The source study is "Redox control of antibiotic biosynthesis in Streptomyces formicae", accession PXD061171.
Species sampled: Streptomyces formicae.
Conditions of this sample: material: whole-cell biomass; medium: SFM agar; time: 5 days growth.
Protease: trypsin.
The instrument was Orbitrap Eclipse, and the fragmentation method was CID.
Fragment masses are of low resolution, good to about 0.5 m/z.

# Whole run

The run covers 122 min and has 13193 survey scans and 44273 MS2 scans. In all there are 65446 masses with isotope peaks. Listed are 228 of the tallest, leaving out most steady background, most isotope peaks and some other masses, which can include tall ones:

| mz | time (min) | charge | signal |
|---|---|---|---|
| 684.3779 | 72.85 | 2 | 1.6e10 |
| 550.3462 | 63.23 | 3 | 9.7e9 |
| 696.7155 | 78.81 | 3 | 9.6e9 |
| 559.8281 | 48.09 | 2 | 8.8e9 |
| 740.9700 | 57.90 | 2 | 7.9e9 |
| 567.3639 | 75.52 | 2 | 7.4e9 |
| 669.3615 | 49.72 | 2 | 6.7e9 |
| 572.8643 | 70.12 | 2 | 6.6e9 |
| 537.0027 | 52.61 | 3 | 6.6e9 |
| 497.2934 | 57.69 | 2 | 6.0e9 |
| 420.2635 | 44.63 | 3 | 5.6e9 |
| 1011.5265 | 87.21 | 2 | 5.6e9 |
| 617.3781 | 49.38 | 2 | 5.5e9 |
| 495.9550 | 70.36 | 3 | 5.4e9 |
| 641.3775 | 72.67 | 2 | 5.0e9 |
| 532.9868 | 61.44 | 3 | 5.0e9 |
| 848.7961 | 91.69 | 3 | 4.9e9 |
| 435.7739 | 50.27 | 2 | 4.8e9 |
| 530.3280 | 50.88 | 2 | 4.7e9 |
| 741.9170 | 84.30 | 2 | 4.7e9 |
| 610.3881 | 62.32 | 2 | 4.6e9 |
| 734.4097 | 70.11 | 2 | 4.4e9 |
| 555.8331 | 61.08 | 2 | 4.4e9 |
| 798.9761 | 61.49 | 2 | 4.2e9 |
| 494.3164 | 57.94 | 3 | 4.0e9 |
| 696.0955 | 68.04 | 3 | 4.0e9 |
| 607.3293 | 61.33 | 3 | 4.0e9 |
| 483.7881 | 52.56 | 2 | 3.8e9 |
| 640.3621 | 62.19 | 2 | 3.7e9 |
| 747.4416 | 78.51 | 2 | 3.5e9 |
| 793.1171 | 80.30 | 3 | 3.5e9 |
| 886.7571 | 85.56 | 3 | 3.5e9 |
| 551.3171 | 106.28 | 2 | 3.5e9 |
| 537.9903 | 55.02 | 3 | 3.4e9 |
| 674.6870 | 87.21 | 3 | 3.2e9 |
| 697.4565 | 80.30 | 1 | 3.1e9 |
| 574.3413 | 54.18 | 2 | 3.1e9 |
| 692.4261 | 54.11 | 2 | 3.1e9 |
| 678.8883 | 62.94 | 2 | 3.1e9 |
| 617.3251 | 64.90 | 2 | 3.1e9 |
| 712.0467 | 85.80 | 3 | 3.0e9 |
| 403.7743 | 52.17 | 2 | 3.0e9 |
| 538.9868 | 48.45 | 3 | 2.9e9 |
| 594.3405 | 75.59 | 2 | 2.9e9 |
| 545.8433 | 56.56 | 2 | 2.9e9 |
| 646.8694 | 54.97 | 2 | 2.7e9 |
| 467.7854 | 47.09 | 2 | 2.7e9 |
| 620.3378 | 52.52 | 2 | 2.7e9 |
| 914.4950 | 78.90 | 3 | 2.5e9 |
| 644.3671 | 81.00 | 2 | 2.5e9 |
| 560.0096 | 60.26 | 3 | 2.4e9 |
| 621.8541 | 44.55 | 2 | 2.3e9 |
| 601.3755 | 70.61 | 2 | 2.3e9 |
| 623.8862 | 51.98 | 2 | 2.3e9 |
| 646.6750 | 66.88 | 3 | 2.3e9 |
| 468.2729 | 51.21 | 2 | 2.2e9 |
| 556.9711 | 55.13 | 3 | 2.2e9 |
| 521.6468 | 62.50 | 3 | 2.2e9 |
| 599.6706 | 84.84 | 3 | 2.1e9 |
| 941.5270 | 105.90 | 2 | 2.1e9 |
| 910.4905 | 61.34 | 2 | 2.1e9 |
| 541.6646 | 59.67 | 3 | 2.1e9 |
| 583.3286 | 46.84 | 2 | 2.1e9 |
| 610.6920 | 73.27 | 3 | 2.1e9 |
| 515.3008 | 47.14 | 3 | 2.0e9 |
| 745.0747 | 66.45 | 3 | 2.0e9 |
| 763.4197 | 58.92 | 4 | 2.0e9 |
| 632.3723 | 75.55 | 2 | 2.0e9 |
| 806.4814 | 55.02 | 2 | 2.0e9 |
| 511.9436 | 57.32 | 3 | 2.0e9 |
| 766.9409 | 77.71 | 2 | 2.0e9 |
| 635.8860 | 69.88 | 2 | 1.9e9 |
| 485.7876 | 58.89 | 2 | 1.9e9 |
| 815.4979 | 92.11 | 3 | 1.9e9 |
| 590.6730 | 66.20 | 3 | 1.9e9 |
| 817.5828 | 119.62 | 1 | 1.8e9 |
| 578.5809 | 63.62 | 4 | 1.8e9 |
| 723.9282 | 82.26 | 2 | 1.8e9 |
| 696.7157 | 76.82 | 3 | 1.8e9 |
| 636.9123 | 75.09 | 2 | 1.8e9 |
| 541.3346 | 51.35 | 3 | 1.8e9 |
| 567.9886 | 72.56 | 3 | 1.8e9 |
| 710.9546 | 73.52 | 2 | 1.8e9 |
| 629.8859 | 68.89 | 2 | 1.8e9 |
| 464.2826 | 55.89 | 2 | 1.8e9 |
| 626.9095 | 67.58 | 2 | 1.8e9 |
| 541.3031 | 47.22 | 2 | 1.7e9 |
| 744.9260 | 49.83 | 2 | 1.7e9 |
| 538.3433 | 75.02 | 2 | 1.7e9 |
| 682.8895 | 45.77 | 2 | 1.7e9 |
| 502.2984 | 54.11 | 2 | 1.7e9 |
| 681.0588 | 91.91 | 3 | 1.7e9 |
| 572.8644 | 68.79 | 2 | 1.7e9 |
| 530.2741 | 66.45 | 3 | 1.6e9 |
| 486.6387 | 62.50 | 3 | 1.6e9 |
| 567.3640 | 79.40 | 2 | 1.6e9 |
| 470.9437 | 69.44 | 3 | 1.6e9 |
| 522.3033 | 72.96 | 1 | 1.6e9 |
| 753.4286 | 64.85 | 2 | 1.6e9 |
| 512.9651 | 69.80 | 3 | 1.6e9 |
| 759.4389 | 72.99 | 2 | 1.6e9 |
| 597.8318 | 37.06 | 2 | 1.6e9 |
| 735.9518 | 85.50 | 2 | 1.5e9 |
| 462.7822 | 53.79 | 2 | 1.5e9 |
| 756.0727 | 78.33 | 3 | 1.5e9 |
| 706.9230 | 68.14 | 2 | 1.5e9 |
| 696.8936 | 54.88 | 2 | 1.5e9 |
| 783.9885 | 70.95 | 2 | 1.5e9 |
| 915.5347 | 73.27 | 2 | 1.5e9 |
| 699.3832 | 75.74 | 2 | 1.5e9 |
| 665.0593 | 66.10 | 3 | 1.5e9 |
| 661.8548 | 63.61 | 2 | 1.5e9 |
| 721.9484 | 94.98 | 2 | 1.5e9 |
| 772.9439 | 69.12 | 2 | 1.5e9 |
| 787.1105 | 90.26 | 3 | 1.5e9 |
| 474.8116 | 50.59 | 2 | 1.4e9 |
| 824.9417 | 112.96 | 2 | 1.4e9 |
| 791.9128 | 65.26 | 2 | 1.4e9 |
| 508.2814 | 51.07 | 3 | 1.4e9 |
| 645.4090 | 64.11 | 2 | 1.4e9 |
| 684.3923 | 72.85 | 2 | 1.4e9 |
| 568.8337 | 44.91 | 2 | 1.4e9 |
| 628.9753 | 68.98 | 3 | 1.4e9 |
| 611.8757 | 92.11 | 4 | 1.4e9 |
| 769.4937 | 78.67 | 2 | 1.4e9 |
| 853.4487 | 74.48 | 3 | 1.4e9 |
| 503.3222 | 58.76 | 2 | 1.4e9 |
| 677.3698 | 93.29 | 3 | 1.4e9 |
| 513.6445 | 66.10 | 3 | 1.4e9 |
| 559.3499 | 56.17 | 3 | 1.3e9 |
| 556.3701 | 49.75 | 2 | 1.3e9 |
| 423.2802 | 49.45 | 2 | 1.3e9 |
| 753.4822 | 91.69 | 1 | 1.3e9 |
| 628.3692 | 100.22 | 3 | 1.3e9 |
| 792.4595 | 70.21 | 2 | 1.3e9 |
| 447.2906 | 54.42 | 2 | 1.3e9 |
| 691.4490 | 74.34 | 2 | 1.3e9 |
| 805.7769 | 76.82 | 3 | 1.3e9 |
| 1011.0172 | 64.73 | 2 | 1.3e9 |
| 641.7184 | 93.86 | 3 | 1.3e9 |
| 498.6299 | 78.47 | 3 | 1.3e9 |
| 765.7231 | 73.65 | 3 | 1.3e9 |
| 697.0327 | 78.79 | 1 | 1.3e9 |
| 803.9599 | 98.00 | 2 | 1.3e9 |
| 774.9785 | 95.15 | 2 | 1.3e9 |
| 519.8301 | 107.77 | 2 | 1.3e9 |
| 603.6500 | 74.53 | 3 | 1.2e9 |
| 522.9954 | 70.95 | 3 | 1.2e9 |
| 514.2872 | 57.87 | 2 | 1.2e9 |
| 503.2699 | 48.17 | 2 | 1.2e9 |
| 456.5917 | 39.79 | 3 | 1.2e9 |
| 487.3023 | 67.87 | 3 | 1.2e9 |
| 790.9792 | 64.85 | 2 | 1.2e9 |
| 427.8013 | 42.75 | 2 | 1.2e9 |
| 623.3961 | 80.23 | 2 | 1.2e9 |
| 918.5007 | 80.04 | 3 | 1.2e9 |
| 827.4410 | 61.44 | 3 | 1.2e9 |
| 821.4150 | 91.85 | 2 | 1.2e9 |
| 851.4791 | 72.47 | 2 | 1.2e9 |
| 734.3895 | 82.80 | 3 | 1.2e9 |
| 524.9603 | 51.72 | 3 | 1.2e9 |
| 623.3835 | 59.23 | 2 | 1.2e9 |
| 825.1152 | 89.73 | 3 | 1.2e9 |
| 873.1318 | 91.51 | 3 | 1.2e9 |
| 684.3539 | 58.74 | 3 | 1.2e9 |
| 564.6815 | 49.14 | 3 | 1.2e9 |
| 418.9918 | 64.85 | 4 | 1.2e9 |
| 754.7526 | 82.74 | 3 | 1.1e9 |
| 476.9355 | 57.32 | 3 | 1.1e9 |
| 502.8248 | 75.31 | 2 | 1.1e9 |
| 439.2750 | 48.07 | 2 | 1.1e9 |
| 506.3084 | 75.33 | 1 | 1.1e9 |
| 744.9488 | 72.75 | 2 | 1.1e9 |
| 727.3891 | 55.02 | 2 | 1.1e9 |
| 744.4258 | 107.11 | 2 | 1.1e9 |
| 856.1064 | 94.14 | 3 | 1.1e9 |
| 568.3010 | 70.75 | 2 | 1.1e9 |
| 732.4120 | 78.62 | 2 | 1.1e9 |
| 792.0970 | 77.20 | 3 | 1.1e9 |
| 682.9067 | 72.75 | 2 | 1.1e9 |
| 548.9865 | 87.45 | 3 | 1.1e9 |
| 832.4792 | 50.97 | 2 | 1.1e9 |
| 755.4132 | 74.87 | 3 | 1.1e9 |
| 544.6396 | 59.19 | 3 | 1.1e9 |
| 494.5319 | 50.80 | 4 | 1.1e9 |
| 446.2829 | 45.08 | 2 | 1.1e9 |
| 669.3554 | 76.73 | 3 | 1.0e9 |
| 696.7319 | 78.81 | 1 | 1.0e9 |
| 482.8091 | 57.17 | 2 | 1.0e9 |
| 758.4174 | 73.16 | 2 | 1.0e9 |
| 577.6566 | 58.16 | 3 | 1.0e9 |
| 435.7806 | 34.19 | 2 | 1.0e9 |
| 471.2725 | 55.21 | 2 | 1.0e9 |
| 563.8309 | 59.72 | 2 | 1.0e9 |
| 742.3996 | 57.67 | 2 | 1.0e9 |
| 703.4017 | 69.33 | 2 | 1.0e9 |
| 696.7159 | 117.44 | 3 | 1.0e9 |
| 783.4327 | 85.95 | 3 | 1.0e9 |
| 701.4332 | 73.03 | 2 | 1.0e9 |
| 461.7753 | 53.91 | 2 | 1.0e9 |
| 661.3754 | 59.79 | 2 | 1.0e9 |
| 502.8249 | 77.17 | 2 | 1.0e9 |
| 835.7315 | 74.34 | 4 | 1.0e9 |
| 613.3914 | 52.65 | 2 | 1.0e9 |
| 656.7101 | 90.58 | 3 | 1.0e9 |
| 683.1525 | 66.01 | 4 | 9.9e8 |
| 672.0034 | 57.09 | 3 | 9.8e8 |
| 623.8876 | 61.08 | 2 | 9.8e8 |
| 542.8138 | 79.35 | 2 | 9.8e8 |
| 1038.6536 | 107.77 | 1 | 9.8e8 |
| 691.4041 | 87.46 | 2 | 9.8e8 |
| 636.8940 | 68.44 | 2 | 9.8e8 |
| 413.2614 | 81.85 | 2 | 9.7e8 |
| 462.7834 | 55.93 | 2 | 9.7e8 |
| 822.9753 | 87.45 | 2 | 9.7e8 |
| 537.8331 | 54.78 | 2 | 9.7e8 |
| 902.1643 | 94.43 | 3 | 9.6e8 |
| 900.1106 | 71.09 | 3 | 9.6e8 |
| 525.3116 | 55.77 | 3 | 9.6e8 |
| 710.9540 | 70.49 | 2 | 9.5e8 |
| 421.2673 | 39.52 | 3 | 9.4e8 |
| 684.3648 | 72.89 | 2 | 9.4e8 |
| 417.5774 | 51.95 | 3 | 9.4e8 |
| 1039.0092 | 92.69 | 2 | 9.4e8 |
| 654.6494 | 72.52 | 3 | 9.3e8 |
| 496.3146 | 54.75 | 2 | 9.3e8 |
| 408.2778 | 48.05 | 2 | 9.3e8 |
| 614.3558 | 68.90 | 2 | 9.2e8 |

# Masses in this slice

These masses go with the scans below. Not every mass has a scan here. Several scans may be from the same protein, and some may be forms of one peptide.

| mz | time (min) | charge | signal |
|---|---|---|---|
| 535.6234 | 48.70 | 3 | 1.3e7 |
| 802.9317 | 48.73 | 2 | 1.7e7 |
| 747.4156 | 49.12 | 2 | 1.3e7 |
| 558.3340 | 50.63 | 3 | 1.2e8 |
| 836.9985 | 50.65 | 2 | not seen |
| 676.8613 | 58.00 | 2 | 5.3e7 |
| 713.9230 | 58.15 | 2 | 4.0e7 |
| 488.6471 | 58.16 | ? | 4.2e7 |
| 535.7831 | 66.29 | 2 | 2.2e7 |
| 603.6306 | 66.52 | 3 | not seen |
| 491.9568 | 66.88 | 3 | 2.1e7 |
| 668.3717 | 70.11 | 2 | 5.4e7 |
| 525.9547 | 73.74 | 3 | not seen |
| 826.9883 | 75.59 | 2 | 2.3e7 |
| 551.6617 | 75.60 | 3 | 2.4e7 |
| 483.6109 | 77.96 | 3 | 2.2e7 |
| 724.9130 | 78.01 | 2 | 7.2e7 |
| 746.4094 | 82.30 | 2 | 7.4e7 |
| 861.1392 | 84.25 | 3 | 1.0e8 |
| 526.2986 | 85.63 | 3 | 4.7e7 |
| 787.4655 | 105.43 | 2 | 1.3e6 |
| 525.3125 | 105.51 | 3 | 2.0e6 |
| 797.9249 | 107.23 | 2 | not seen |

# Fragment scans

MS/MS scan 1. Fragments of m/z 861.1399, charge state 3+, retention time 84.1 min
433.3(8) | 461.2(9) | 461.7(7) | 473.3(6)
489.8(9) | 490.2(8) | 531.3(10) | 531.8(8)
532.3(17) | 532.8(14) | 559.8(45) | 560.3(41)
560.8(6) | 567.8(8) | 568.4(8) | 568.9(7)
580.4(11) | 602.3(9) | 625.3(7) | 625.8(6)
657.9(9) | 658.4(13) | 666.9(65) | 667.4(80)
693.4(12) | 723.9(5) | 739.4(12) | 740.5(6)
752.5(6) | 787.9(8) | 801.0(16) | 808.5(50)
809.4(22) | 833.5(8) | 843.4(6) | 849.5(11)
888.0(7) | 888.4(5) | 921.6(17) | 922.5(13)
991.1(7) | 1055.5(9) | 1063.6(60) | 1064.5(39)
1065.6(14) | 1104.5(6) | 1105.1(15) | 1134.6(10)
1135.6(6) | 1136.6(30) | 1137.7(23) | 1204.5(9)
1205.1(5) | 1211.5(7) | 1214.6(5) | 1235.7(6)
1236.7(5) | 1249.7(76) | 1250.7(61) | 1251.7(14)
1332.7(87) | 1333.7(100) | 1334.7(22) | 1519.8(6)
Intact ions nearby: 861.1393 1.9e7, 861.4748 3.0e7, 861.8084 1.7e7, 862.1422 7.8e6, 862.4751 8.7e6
Peak assignments: {"433.3": "b(1)", "473.3": "y(4)", "489.8": "b(6)²⁺", "532.3": "y(9)²⁺", "567.8": "y(10)²⁺", "580.4": "b(2)", "602.3": "y(5)", "657.9": "y(12)-H2O²⁺", "666.9": "y(12)²⁺", "693.4": "b(3)", "739.4": "y(6)", "740.5": "y(6) 13C", "808.5": "b(4) or b(13)²⁺", "888.0": "y(17)²⁺", "921.6": "b(5)", "1055.5": "b(17)²⁺", "1063.6": "y(9)", "1064.5": "y(9) 13C", "1105.1": "b(18)²⁺", "1134.6": "y(10)", "1135.6": "y(10) 13C", "1136.6": "b(8)", "1137.7": "b(8) 13C", "1204.5": "b(20)²⁺", "1235.7": "y(11)", "1236.7": "y(11) 13C", "1249.7": "b(9)", "1250.7": "b(9) 13C", "1332.7": "y(12)"}
Top hit: [TMTpro]-QFLDIGTGLPTAPNLHEVAQR
Estimated probability: 0.99
Other possibilities: n/a
Protein: SAM-dependent methyltransferase (KY5_6599, A0A291QJC2)

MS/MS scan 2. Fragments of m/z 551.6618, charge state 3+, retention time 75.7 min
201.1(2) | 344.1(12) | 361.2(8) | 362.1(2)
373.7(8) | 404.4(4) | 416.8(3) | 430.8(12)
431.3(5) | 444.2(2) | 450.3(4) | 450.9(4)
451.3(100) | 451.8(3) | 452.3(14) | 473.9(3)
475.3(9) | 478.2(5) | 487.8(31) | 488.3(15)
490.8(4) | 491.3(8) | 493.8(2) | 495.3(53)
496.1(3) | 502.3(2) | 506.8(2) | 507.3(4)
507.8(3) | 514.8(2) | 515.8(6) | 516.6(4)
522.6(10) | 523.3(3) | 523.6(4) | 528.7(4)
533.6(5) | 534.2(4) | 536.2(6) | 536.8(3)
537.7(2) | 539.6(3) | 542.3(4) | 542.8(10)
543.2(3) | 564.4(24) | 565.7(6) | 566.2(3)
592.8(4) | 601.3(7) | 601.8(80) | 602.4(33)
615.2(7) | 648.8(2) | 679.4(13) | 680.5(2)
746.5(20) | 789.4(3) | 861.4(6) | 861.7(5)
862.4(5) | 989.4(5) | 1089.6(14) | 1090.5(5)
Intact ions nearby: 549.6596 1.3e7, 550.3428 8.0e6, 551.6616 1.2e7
Peak assignments: {"373.7": "b(5)²⁺", "431.3": "b(6)²⁺", "451.3": "y(1)", "475.3": "b(2)", "487.8": "b(7)²⁺", "495.3": "y(6)-H2O²⁺ or y(6)-NH3²⁺", "564.4": "y(2)", "601.8": "b(9)²⁺", "679.4": "y(3)", "680.5": "y(3) 13C", "746.5": "b(5)", "861.4": "b(6)", "1089.6": "b(8)", "1090.5": "b(8) 13C"}
Top hit: [TMTpro]-AVDGVDLDIK[TMTpro]
Estimated probability: 0.99
Other possibilities: n/a
Protein: Putative peptide transport ATP-binding protein (KY5_5857c, A0A291QHF8)

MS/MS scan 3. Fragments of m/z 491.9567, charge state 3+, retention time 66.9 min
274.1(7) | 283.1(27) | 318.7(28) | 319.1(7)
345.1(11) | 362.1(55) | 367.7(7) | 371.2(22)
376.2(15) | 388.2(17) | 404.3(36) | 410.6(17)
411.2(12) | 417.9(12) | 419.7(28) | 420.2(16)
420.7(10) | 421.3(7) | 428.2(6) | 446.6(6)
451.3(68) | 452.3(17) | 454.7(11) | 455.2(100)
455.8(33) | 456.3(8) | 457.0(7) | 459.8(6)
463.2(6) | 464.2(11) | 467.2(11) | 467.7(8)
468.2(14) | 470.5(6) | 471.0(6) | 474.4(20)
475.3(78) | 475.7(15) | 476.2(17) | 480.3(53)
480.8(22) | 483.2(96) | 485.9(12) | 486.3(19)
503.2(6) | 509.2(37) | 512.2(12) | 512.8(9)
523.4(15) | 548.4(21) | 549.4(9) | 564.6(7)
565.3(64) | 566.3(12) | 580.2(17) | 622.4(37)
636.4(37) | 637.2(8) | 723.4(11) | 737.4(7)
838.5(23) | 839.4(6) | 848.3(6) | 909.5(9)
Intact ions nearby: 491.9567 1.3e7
Peak assignments: {"362.1": "b(4)²⁺", "376.2": "y(4)²⁺", "419.7": "y(5)²⁺ or b(5)²⁺", "451.3": "y(1)", "455.2": "b(6)²⁺", "486.3": "precursor-H2O³⁺", "512.2": "b(7)²⁺ or y(7)²⁺", "523.4": "b(2)", "548.4": "y(2)-NH3", "549.4": "y(2)-NH3 13C", "565.3": "y(2)", "566.3": "y(2) 13C", "636.4": "y(3) or b(3)", "723.4": "b(4)", "838.5": "y(5) or b(5)", "909.5": "b(6)"}
Top hit: [TMTpro]-FALSDANK[TMTpro]
Estimated probability: 0.99
Other possibilities: n/a
Protein: Uncharacterized protein (KY5_6409c, A0A291QIS1)

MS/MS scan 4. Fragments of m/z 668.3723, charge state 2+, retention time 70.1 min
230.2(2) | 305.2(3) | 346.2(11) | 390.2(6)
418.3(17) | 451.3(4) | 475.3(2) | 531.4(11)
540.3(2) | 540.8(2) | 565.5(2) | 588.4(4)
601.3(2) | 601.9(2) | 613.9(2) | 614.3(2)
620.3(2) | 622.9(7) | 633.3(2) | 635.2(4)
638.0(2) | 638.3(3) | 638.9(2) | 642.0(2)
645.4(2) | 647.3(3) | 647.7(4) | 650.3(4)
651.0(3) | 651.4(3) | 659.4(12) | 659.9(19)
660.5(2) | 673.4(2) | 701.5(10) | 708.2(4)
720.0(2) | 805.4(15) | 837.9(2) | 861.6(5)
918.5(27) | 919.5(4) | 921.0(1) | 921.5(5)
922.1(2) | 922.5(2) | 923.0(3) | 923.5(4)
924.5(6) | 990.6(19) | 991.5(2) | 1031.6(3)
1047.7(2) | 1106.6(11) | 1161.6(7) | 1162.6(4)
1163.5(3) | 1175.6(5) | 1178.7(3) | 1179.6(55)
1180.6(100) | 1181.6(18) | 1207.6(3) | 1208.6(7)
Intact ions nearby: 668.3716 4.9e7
Peak assignments: {"346.2": "y(3)", "390.2": "a(1)", "418.3": "b(1)", "475.3": "y(4)", "531.4": "b(2)", "588.4": "b(3)", "659.4": "precursor-H2O²⁺", "701.5": "b(4)", "805.4": "y(7)", "861.6": "b(5)", "918.5": "y(8)", "919.5": "y(8) 13C", "990.6": "b(6)", "991.5": "b(6) 13C", "1161.6": "b(8)", "1162.6": "b(8) 13C"}
Top hit: [TMTpro]-LLGLC[Carbamidomethyl]EGNR
Estimated probability: 0.99
Other possibilities: n/a
Protein: Uncharacterized protein (KY5_6409c, A0A291QIS1)

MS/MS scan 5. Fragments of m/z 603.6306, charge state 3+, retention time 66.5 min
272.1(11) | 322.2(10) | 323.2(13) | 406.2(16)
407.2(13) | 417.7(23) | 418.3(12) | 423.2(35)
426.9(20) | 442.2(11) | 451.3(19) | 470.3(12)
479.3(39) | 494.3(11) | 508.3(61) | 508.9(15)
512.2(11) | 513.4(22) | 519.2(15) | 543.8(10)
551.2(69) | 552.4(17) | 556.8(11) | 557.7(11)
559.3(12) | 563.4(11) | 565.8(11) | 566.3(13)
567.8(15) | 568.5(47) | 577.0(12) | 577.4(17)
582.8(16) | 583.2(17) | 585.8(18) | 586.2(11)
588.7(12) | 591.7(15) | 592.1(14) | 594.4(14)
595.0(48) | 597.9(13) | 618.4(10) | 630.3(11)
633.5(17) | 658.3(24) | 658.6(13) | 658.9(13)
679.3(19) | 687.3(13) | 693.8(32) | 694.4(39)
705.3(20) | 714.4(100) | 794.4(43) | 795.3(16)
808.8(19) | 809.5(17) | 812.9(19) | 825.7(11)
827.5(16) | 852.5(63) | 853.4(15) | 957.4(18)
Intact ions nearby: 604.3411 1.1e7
Peak assignments: {"322.2": "y(2)", "406.2": "b(1)", "423.2": "y(3)", "479.3": "y(8)²⁺", "494.3": "y(4)", "508.3": "b(6)²⁺", "551.2": "y(5)", "565.8": "b(7)²⁺", "597.9": "precursor-H2O³⁺", "658.3": "b(9)²⁺", "679.3": "y(6)", "687.3": "b(4)-H2O", "693.8": "b(10)²⁺", "705.3": "b(4)", "794.4": "y(7)", "795.3": "y(7) 13C", "852.5": "b(5)", "853.4": "b(5) 13C", "957.4": "y(8)"}
Top hit: [TMTpro]-TPDSFYDQGATFR
Estimated probability: 0.99
Other possibilities: n/a
Protein: Dihydropteroate synthase (folP, A0ABY3WKW8)

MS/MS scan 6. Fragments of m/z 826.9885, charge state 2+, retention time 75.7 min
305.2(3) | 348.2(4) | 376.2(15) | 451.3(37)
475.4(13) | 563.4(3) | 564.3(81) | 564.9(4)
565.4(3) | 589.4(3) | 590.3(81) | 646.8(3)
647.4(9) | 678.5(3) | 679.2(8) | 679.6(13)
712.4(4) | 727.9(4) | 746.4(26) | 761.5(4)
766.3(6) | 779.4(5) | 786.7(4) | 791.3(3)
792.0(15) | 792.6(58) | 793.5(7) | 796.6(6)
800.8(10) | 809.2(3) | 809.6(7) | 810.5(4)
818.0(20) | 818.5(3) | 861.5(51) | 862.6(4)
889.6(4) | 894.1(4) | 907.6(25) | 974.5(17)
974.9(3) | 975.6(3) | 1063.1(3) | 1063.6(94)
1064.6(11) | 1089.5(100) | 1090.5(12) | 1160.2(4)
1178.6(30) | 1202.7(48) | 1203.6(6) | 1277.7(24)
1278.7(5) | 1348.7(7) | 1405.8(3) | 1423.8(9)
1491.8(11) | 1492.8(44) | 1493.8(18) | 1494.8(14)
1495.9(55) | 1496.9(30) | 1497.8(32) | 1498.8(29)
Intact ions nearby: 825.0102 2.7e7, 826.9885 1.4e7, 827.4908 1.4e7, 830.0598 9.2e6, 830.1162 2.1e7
The same neutral mass as scan 2, in a different charge state and at about the same time. The peaks in common include scan 2's b(2), b(5), b(6), b(8), y(1), y(2) and y(3).
Peak assignments: {"348.2": "a(1)", "376.2": "b(1)", "451.3": "y(1)", "475.4": "b(2)", "564.3": "y(2)", "590.3": "b(3)", "647.4": "b(4)", "679.6": "y(3)", "746.4": "b(5)", "792.6": "y(4)", "793.5": "y(4) 13C", "818.0": "precursor-H2O²⁺", "861.5": "b(6)", "862.6": "b(6) 13C", "889.6": "y(5)-H2O", "907.6": "y(5)", "974.5": "b(7)", "1063.6": "y(7)", "1064.6": "y(7) 13C", "1089.5": "b(8)", "1090.5": "b(8) 13C", "1178.6": "y(8)", "1202.7": "b(9)", "1203.6": "b(9) 13C", "1277.7": "y(9)", "1278.7": "y(9) 13C"}
Top hit: [TMTpro]-AVDGVDLDIK[TMTpro]
Estimated probability: 0.99
Other possibilities: n/a
Protein: Putative peptide transport ATP-binding protein (KY5_5857c, A0A291QHF8)

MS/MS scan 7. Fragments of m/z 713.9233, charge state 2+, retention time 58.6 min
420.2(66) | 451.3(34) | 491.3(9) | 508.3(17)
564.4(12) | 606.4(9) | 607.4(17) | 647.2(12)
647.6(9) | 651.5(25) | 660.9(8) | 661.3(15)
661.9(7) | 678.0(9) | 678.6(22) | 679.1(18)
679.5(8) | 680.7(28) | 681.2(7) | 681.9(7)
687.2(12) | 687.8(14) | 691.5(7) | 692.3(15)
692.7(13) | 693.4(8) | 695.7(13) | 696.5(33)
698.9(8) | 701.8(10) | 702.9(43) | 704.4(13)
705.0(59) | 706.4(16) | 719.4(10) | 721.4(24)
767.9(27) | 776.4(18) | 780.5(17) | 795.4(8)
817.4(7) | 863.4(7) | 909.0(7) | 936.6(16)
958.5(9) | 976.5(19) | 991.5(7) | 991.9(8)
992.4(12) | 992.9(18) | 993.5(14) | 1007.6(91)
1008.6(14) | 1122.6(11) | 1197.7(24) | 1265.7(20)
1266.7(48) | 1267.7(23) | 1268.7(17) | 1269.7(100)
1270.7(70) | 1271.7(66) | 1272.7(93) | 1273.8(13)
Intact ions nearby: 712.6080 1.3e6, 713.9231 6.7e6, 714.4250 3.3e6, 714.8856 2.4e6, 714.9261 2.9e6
Peak assignments: {"420.2": "b(1)", "451.3": "y(1)", "491.3": "b(2)", "564.4": "y(2)", "647.2": "b(4)", "651.5": "y(3)", "705.0": "precursor-H2O²⁺", "776.4": "b(5)", "780.5": "y(4)", "863.4": "b(6)", "936.6": "y(6)", "958.5": "b(7)-H2O", "976.5": "b(7)", "1007.6": "y(7)", "1008.6": "y(7) 13C"}
Top hit: [TMTpro]-DAGVESLK[TMTpro]
Estimated probability: 0.99
Other possibilities: n/a
Protein: ABC-type dipeptide transport system, periplasmic component (KY5_2634, A0A291Q7R3)

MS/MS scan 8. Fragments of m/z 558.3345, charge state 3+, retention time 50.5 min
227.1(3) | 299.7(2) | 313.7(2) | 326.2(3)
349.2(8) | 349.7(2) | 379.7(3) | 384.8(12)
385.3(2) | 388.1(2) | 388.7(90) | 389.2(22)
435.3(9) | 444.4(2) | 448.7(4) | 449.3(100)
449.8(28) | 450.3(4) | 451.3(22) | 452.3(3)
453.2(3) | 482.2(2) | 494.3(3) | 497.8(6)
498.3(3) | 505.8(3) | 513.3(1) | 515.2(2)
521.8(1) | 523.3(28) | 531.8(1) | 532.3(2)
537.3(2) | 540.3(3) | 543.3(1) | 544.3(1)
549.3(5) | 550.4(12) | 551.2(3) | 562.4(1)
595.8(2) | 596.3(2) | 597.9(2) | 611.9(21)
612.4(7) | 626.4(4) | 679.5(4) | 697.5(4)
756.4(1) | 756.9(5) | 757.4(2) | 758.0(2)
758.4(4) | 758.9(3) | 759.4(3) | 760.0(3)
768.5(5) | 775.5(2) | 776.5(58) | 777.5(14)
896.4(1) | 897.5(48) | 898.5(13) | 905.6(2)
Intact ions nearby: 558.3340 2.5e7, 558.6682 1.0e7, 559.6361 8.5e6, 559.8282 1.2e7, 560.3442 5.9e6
Peak assignments: {"349.2": "b(4)²⁺", "384.8": "b(5)²⁺", "388.7": "y(4)²⁺", "449.3": "b(6)²⁺", "451.3": "y(1)", "452.3": "y(1) 13C", "453.2": "y(5)²⁺", "497.8": "b(7)²⁺", "550.4": "y(2)", "551.2": "y(2) 13C", "611.9": "b(9)²⁺", "626.4": "b(3)", "697.5": "b(4)", "758.4": "y(4)-H2O", "768.5": "b(5)", "776.5": "y(4)", "777.5": "y(4) 13C", "897.5": "b(6)", "898.5": "b(6) 13C", "905.6": "y(5)"}
Top hit: [TMTpro]-HAIAAEPEVK[TMTpro]
Estimated probability: 0.99
Other possibilities: n/a
Protein: Cytochrome bc1 complex Rieske iron-sulfur subunit (KY5_2134c, A0A291Q6B9)

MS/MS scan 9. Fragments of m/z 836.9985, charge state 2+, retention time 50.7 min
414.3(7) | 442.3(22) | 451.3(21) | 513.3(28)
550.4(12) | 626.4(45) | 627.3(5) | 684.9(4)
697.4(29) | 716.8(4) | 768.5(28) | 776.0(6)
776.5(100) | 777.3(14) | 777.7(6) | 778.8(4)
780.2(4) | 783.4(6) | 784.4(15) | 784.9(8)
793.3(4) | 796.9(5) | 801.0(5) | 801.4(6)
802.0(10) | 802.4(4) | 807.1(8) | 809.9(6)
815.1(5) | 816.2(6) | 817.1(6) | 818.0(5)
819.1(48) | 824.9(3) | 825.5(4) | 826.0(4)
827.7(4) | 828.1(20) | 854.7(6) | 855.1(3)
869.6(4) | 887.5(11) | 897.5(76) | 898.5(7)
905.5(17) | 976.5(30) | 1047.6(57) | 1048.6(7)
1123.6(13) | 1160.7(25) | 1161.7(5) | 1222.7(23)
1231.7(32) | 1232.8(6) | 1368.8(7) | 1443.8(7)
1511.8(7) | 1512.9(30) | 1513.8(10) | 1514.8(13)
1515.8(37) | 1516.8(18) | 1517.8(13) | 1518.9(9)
Same neutral mass as scan 8, in a different charge state and at about the same time. Recurring here: scan 8's b(3), b(4), b(5), b(6), y(1), y(2), y(4) and y(5).
Peak assignments: {"414.3": "a(1)", "442.3": "b(1)", "451.3": "y(1)", "513.3": "b(2)", "550.4": "y(2)", "626.4": "b(3)", "627.3": "b(3) 13C", "697.4": "b(4)", "768.5": "b(5)", "776.5": "y(4)", "828.1": "precursor-H2O²⁺", "887.5": "y(5)-H2O", "897.5": "b(6)", "898.5": "b(6) 13C", "905.5": "y(5)", "976.5": "y(6)", "1047.6": "y(7)", "1048.6": "y(7) 13C", "1123.6": "b(8)", "1160.7": "y(8)", "1161.7": "y(8) 13C", "1222.7": "b(9)", "1231.7": "y(9)", "1232.8": "y(9) 13C"}
Top hit: [TMTpro]-HAIAAEPEVK[TMTpro]
Estimated probability: 0.99
Other possibilities: n/a
Protein: Cytochrome bc1 complex Rieske iron-sulfur subunit (KY5_2134c, A0A291Q6B9)

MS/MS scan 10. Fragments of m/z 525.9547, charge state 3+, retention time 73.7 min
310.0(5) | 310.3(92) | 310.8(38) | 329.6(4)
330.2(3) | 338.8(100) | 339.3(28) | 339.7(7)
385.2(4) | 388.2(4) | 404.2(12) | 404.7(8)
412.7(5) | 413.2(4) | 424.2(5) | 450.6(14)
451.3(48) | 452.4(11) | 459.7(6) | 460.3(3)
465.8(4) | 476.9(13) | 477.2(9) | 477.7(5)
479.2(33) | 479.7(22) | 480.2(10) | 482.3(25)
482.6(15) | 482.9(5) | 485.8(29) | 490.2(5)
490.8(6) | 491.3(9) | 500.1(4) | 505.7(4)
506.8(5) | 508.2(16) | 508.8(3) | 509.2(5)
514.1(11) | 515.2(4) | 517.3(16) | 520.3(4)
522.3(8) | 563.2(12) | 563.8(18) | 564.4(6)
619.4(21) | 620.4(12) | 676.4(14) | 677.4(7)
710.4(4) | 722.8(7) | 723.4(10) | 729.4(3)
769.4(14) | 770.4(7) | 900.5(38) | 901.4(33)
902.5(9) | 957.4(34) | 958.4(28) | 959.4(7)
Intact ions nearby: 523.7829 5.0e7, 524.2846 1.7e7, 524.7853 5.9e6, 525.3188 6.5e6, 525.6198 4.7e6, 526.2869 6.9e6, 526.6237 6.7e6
Peak assignments: {"310.3": "y(3)²⁺", "338.8": "y(4)²⁺", "404.2": "y(5)²⁺", "450.6": "b(4)²⁺", "451.3": "y(1)", "452.4": "y(1) 13C", "479.2": "b(5)²⁺", "522.3": "y(2)", "563.2": "b(7)²⁺", "619.4": "y(3)", "676.4": "y(4)", "677.4": "y(4) 13C", "769.4": "b(3)", "770.4": "b(3) 13C", "900.5": "b(4)", "957.4": "b(5)"}
Top hit: [TMTpro]-YDWMGPAK[TMTpro]
Estimated probability: 0.99
Other possibilities: n/a
Protein: Enoyl-[acyl-carrier-protein] reductase [NADH] (KY5_1719c, A0A291Q5H1)

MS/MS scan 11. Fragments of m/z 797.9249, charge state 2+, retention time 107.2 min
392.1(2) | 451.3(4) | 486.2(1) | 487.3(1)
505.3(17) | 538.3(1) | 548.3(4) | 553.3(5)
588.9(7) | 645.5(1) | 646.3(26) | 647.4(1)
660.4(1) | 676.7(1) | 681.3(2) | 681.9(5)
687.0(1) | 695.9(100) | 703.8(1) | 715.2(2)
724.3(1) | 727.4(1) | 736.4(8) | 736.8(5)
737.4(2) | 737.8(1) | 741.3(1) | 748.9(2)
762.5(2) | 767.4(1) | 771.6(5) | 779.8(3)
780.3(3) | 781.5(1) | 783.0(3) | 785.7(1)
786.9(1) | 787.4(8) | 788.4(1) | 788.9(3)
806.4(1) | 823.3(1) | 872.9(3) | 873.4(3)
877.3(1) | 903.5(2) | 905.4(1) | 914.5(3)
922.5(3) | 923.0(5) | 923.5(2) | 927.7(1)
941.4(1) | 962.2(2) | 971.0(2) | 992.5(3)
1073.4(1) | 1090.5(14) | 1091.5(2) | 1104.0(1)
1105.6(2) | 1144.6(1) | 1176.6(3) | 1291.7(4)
Peak assignments: {"392.1": "b(1)", "505.3": "b(2)", "788.9": "precursor-H2O²⁺", "992.5": "b(7)", "1090.5": "y(10)", "1091.5": "y(10) 13C", "1176.6": "b(9)", "1291.7": "b(10)"}
Top hit: [TMTpro]-SIPGFGELADVW
Estimated probability: 0.90
Other possibilities: n/a
Protein: Enoyl-[acyl-carrier-protein] reductase [NADH] (KY5_1719c, A0A291Q5H1)

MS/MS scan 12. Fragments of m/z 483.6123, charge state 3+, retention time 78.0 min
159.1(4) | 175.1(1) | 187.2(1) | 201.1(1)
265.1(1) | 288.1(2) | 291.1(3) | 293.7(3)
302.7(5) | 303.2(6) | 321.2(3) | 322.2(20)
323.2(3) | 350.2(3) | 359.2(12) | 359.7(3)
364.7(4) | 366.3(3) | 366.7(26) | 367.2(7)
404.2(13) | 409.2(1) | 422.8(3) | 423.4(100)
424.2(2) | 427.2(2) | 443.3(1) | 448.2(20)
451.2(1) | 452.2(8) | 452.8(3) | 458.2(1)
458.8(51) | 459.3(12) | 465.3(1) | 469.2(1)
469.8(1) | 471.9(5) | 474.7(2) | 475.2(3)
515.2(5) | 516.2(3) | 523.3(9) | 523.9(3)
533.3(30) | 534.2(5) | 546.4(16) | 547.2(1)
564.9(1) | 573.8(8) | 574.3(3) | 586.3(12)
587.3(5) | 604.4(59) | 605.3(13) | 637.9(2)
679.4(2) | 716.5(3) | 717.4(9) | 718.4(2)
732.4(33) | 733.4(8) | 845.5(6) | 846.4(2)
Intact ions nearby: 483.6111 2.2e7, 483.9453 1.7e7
Peak assignments: {"159.1": "imm. W", "302.7": "y(5)²⁺", "303.2": "y(2)", "359.2": "y(6)²⁺", "366.7": "b(4)²⁺", "404.2": "y(3)", "423.4": "b(5)²⁺", "452.2": "y(7)²⁺", "458.8": "b(6)²⁺", "475.2": "b(2)", "515.2": "y(4)-H2O", "523.3": "b(7)²⁺", "533.3": "y(4)", "534.2": "y(4) 13C", "546.4": "b(3)", "547.2": "b(3) 13C", "573.8": "b(8)²⁺", "586.3": "y(5)-H2O", "604.4": "y(5)", "605.3": "y(5) 13C", "717.4": "y(6)", "718.4": "y(6) 13C", "732.4": "b(4)", "733.4": "b(4) 13C", "845.5": "b(5)", "846.4": "b(5) 13C"}
Top hit: [TMTpro]-GIAWLAETQR
Estimated probability: 0.99
Other possibilities: n/a
Protein: Squalene--hopene cyclase (KY5_7137, A0A291QL30)

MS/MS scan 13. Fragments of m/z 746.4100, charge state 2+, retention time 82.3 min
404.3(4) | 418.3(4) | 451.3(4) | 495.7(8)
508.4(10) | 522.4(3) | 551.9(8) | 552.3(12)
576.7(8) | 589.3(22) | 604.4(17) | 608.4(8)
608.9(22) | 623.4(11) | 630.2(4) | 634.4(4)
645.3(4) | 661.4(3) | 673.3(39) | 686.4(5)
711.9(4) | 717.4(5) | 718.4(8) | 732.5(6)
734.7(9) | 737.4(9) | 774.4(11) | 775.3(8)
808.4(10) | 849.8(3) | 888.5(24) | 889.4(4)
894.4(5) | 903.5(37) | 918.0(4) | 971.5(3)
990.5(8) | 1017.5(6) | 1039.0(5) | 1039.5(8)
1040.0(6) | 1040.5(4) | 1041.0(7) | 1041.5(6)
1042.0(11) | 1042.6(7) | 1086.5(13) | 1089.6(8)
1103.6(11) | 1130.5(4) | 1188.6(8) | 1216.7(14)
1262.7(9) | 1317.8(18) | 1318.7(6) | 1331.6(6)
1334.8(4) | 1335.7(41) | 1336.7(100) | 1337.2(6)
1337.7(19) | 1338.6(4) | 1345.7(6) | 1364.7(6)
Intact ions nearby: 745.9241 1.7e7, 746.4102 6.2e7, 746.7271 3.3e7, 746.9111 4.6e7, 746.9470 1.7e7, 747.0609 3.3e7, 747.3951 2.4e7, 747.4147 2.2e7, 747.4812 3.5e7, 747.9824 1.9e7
Peak assignments: {"589.3": "y(4)", "604.4": "b(3)", "661.4": "b(4)", "718.4": "y(5)", "737.4": "precursor-H2O²⁺", "774.4": "b(5)", "888.5": "y(7)", "889.4": "y(7) 13C", "903.5": "b(6)", "1017.5": "y(8)", "1089.6": "b(7)", "1130.5": "y(9)", "1188.6": "b(8)", "1317.8": "b(9)", "1318.7": "b(9) 13C"}
Top hit: [TMTpro]-GLEGLEWVER
Estimated probability: 0.99
Other possibilities: n/a
Protein: Uncharacterized protein (KY5_6409c, A0A291QIS1)

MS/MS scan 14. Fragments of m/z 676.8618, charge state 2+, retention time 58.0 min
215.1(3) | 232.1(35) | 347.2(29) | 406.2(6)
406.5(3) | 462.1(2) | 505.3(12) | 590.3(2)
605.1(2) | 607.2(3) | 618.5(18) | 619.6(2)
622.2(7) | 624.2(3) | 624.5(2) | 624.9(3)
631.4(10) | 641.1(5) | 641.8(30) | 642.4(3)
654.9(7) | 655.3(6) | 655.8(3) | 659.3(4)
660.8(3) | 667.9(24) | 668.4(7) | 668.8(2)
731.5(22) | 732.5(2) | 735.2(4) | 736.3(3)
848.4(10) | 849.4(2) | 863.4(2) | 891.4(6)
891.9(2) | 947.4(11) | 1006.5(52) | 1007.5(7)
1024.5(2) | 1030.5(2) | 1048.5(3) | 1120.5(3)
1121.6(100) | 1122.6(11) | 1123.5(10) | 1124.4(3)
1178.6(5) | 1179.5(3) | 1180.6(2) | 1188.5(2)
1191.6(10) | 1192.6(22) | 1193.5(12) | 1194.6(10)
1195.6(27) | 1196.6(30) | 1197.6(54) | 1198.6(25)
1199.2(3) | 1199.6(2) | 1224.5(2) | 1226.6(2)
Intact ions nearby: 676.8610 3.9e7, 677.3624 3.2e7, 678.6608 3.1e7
Peak assignments: {"215.1": "y(2)-NH3", "232.1": "y(2)", "347.2": "y(3)", "406.2": "b(1)", "462.1": "y(4)", "505.3": "b(2)", "605.1": "y(5)-NH3", "618.5": "b(3)", "619.6": "b(3) 13C", "622.2": "y(5)", "667.9": "precursor-H2O²⁺", "731.5": "b(4)", "732.5": "b(4) 13C", "735.2": "y(6)", "848.4": "y(7)", "849.4": "y(7) 13C", "891.4": "b(5)", "947.4": "y(8)", "1006.5": "b(6)", "1007.5": "b(6) 13C", "1121.6": "b(7)", "1122.6": "b(7) 13C", "1178.6": "b(8)", "1179.5": "b(8) 13C"}
Top hit: [TMTpro]-TVLIC[Carbamidomethyl]DDGR
Estimated probability: 0.99
Other possibilities: n/a
Protein: Protein kinase domain-containing protein (KY5_4863, A0A291QDU4)

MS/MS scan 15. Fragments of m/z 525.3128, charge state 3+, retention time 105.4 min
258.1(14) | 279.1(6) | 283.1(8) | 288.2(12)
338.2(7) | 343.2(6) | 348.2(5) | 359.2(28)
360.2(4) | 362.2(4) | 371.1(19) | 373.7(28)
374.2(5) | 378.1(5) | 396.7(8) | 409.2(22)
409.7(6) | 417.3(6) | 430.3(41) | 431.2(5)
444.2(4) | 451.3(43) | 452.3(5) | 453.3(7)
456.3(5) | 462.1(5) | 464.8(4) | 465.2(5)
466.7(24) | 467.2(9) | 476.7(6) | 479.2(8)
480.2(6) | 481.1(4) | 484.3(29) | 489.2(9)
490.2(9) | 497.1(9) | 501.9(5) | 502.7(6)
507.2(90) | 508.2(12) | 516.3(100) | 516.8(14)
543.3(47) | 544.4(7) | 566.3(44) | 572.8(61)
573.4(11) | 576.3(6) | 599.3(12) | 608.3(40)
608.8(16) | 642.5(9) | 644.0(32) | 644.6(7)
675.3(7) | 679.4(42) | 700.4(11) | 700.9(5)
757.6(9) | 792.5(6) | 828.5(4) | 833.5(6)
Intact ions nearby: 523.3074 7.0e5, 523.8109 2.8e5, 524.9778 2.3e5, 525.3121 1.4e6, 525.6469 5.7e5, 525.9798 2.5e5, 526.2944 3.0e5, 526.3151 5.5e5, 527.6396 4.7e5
Peak assignments: {"288.2": "y(2)", "348.2": "a(1)", "359.2": "y(3)", "360.2": "y(3) 13C", "409.2": "b(6)²⁺", "430.3": "y(4)", "431.2": "y(4) 13C", "466.7": "b(7)²⁺", "507.2": "b(8)-H2O²⁺", "516.3": "b(8)²⁺", "543.3": "y(5)", "544.4": "y(5) 13C", "572.8": "b(9)²⁺", "576.3": "b(3)", "608.3": "b(10)²⁺", "642.5": "y(6)", "644.0": "b(11)²⁺", "675.3": "b(4)", "700.4": "b(12)²⁺", "757.6": "y(7)", "828.5": "y(8)"}
Top hit: [TMTpro]-AAEVAADVLAALR
Estimated probability: 0.90
Other possibilities: n/a
Protein: Protein kinase domain-containing protein (KY5_4863, A0A291QDU4)

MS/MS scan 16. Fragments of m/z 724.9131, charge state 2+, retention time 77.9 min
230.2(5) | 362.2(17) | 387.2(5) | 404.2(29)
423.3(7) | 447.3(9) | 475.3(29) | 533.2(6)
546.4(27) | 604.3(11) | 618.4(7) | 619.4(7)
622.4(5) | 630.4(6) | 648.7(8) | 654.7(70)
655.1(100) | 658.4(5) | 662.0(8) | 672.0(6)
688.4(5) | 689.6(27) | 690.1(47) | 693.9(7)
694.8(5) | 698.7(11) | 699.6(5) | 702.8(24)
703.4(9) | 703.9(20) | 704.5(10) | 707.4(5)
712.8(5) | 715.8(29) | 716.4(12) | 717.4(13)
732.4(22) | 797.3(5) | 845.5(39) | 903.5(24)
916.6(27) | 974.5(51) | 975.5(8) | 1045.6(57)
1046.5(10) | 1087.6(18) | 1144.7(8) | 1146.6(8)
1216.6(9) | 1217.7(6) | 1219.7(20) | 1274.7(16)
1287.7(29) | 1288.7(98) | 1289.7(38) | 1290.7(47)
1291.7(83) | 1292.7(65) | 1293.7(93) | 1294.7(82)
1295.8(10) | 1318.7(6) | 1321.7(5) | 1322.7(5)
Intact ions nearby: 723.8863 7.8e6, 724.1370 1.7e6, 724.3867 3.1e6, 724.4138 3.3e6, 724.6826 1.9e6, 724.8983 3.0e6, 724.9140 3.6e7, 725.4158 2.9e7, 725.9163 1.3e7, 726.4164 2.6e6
Same neutral mass as scan 12, at another charge and at about the same time. The peaks in common include that scan's b(2), b(3), b(4), b(5), y(3), y(4), y(5) and y(6).
Peak assignments: {"362.2": "b(1)", "387.2": "y(3)-NH3", "404.2": "y(3)", "447.3": "a(2)", "475.3": "b(2)", "533.2": "y(4)", "546.4": "b(3)", "604.3": "y(5)", "704.5": "a(4)", "715.8": "precursor-H2O²⁺", "717.4": "y(6)", "732.4": "b(4)", "845.5": "b(5)", "903.5": "y(7)", "916.6": "b(6)", "974.5": "y(8)", "975.5": "y(8) 13C", "1045.6": "b(7)", "1046.5": "b(7) 13C", "1087.6": "y(9)", "1146.6": "b(8)", "1274.7": "b(9)"}
Top hit: [TMTpro]-GIAWLAETQR
Estimated probability: 0.99
Other possibilities: n/a
Protein: Squalene--hopene cyclase (KY5_7137, A0A291QL30)

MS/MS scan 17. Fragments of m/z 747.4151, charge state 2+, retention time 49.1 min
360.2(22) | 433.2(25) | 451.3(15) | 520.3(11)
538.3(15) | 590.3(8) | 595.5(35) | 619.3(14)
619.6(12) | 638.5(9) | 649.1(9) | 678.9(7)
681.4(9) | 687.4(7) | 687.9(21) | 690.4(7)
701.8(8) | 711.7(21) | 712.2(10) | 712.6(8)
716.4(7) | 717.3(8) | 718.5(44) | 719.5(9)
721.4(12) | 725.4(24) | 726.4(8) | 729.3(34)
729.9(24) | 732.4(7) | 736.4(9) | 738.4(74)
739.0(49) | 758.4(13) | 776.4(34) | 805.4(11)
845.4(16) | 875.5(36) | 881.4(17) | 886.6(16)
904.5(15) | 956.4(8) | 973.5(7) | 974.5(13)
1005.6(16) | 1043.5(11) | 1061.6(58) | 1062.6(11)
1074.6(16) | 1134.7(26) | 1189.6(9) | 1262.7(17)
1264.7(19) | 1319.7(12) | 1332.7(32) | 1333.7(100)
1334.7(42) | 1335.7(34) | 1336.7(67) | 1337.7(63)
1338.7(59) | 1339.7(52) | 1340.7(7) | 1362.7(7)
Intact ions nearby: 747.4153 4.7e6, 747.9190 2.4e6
Peak assignments: {"360.2": "y(3)", "433.2": "b(1)", "520.3": "b(2)", "590.3": "y(5)", "619.3": "b(3)", "690.4": "a(4)", "718.5": "b(4)", "719.5": "b(4) 13C", "738.4": "precursor-H2O²⁺", "758.4": "y(7)-H2O", "776.4": "y(7)", "805.4": "b(5)", "875.5": "y(8)", "886.6": "b(6)-H2O", "904.5": "b(6)", "974.5": "y(9)", "1005.6": "b(7)", "1061.6": "y(10)", "1062.6": "y(10) 13C", "1134.7": "b(8)", "1262.7": "b(9)", "1319.7": "b(10)"}
Top hit: [TMTpro]-QSVVSVTEQGR
Estimated probability: 0.99
Other possibilities: n/a
Protein: Transcriptional regulator, MarR family (KY5_0342c, A0A291Q0U7)

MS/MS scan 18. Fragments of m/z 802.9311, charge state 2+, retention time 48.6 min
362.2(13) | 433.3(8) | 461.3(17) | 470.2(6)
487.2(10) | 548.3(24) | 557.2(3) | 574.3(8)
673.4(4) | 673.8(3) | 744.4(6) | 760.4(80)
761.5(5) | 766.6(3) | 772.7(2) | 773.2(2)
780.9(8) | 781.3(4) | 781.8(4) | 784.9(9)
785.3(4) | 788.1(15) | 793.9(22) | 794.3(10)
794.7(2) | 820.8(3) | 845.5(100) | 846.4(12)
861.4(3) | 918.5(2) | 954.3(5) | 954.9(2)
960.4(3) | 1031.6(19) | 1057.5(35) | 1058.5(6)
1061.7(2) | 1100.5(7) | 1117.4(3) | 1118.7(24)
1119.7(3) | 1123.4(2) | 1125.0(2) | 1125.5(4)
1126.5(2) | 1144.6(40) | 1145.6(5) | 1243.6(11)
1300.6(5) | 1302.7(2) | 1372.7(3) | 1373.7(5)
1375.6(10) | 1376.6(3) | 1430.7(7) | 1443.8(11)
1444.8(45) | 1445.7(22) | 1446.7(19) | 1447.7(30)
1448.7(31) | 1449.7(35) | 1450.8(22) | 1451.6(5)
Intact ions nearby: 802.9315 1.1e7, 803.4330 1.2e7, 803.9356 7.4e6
Peak assignments: {"362.2": "b(1)", "433.3": "a(2)", "461.3": "b(2)", "470.2": "y(4)-NH3", "487.2": "y(4)", "548.3": "b(3)", "557.2": "y(5)-NH3", "574.3": "y(5)", "744.4": "y(7)", "760.4": "b(5)", "761.5": "b(5) 13C", "793.9": "precursor-H2O²⁺", "845.5": "y(8)", "846.4": "y(8) 13C", "861.4": "b(6)", "918.5": "b(7)", "960.4": "y(9)", "1031.6": "b(8)", "1057.5": "y(10)", "1058.5": "y(10) 13C", "1100.5": "b(9)-H2O", "1118.7": "b(9)", "1119.7": "b(9) 13C", "1144.6": "y(11)", "1145.6": "y(11) 13C", "1243.6": "y(12)", "1302.7": "b(11)", "1430.7": "b(12)"}
Top hit: [TMTpro]-GVSPDTGLSPSQR
Estimated probability: 0.99
Other possibilities: n/a
Protein: Transcriptional regulator, MarR family (KY5_0342c, A0A291Q0U7)

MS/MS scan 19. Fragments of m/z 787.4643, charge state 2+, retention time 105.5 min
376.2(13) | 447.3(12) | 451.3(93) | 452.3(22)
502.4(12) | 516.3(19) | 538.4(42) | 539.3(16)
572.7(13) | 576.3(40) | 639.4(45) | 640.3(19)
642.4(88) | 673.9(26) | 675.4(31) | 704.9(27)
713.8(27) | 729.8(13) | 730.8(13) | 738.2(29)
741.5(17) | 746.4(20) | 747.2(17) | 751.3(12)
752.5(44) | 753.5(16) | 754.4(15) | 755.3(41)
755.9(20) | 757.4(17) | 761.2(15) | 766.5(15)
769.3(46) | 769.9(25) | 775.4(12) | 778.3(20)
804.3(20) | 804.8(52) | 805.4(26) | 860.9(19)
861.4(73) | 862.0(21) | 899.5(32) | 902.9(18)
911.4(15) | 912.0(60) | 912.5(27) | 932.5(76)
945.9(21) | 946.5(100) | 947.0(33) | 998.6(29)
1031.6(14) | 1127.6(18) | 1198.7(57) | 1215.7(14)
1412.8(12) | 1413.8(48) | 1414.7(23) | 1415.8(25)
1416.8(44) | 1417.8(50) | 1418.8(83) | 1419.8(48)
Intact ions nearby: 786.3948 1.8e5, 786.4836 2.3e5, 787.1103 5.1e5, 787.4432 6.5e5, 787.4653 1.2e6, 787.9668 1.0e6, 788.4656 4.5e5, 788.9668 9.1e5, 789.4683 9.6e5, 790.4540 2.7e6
The same neutral mass as scan 15, at another charge and at about the same time. Shared peaks include scan 15's b(3), b(4), y(6) and y(7).
Peak assignments: {"376.2": "b(1)", "447.3": "b(2)", "576.3": "b(3)", "642.4": "y(6)", "675.4": "b(4)", "746.4": "b(5)", "757.4": "y(7)", "778.3": "precursor-H2O²⁺", "899.5": "y(9)", "932.5": "b(7)", "998.6": "y(10)", "1031.6": "b(8)", "1127.6": "y(11)", "1198.7": "y(12)", "1215.7": "b(10)"}
Top hit: [TMTpro]-AAEVAADVLAALR
Estimated probability: 0.99
Other possibilities: n/a
Protein: Protein kinase domain-containing protein (KY5_4863, A0A291QDU4)

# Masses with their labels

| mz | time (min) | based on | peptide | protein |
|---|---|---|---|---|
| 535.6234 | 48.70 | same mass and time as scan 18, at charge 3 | [TMTpro]-GVSPDTGLSPSQR | Transcriptional regulator, MarR family (A0A291Q0U7) |
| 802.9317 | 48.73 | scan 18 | [TMTpro]-GVSPDTGLSPSQR | Transcriptional regulator, MarR family (A0A291Q0U7) |
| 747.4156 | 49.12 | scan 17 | [TMTpro]-QSVVSVTEQGR | Transcriptional regulator, MarR family (A0A291Q0U7) |
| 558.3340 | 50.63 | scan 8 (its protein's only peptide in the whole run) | [TMTpro]-HAIAAEPEVK[TMTpro] | Cytochrome bc1 complex Rieske iron-sulfur subunit (A0A291Q6B9) (rests on one peptide) |
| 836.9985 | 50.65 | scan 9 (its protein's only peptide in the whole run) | [TMTpro]-HAIAAEPEVK[TMTpro] | Cytochrome bc1 complex Rieske iron-sulfur subunit (A0A291Q6B9) (rests on one peptide) |
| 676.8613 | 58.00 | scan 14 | [TMTpro]-TVLIC[Carbamidomethyl]DDGR | Protein kinase domain-containing protein (A0A291QDU4) |
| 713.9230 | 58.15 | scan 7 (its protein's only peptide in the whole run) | [TMTpro]-DAGVESLK[TMTpro] | ABC-type dipeptide transport system, periplasmic component (A0A291Q7R3) (rests on one peptide) |
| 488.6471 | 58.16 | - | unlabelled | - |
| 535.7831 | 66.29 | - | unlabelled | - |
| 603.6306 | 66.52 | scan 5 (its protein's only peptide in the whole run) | [TMTpro]-TPDSFYDQGATFR | folP (rests on one peptide) |
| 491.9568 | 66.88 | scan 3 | [TMTpro]-FALSDANK[TMTpro] | Uncharacterized protein (A0A291QIS1) |
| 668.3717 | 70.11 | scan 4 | [TMTpro]-LLGLC[Carbamidomethyl]EGNR | Uncharacterized protein (A0A291QIS1) |
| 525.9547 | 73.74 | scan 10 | [TMTpro]-YDWMGPAK[TMTpro] | Enoyl-[acyl-carrier-protein] reductase [NADH] (A0A291Q5H1) |
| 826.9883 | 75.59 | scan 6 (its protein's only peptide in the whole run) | [TMTpro]-AVDGVDLDIK[TMTpro] | Putative peptide transport ATP-binding protein (A0A291QHF8) (rests on one peptide) |
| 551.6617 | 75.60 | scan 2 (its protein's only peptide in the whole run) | [TMTpro]-AVDGVDLDIK[TMTpro] | Putative peptide transport ATP-binding protein (A0A291QHF8) (rests on one peptide) |
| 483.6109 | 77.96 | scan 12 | [TMTpro]-GIAWLAETQR | Squalene--hopene cyclase (A0A291QL30) |
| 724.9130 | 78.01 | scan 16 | [TMTpro]-GIAWLAETQR | Squalene--hopene cyclase (A0A291QL30) |
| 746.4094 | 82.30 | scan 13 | [TMTpro]-GLEGLEWVER | Uncharacterized protein (A0A291QIS1) |
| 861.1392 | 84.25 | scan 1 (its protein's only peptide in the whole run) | [TMTpro]-QFLDIGTGLPTAPNLHEVAQR | SAM-dependent methyltransferase (A0A291QJC2) (rests on one peptide) |
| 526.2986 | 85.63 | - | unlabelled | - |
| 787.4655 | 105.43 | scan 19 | [TMTpro]-AAEVAADVLAALR | Protein kinase domain-containing protein (A0A291QDU4) |
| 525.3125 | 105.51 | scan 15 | [TMTpro]-AAEVAADVLAALR | Protein kinase domain-containing protein (A0A291QDU4) |
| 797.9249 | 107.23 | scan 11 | [TMTpro]-SIPGFGELADVW | Enoyl-[acyl-carrier-protein] reductase [NADH] (A0A291Q5H1) |

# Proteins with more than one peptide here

- Scans 3, 4 and 13: 3 peptides of Uncharacterized protein (KY5_6409c, A0A291QIS1). These scans cover residues 153-170 and 176-184 of its 322 residues.
- Scans 10 and 11: 2 peptides of Enoyl-[acyl-carrier-protein] reductase [NADH] (KY5_1719c, A0A291Q5H1). These scans cover residues 152-159 and 195-206 of its 253 residues.
- Scans 14, 15 and 19: 2 peptides of Protein kinase domain-containing protein (KY5_4863, A0A291QDU4). These scans cover residues 153-165 and 181-189 of its 889 residues.
- Scans 17 and 18: 2 peptides of Transcriptional regulator, MarR family (KY5_0342c, A0A291Q0U7). These scans cover residues 34-46 and 98-108 of its 151 residues.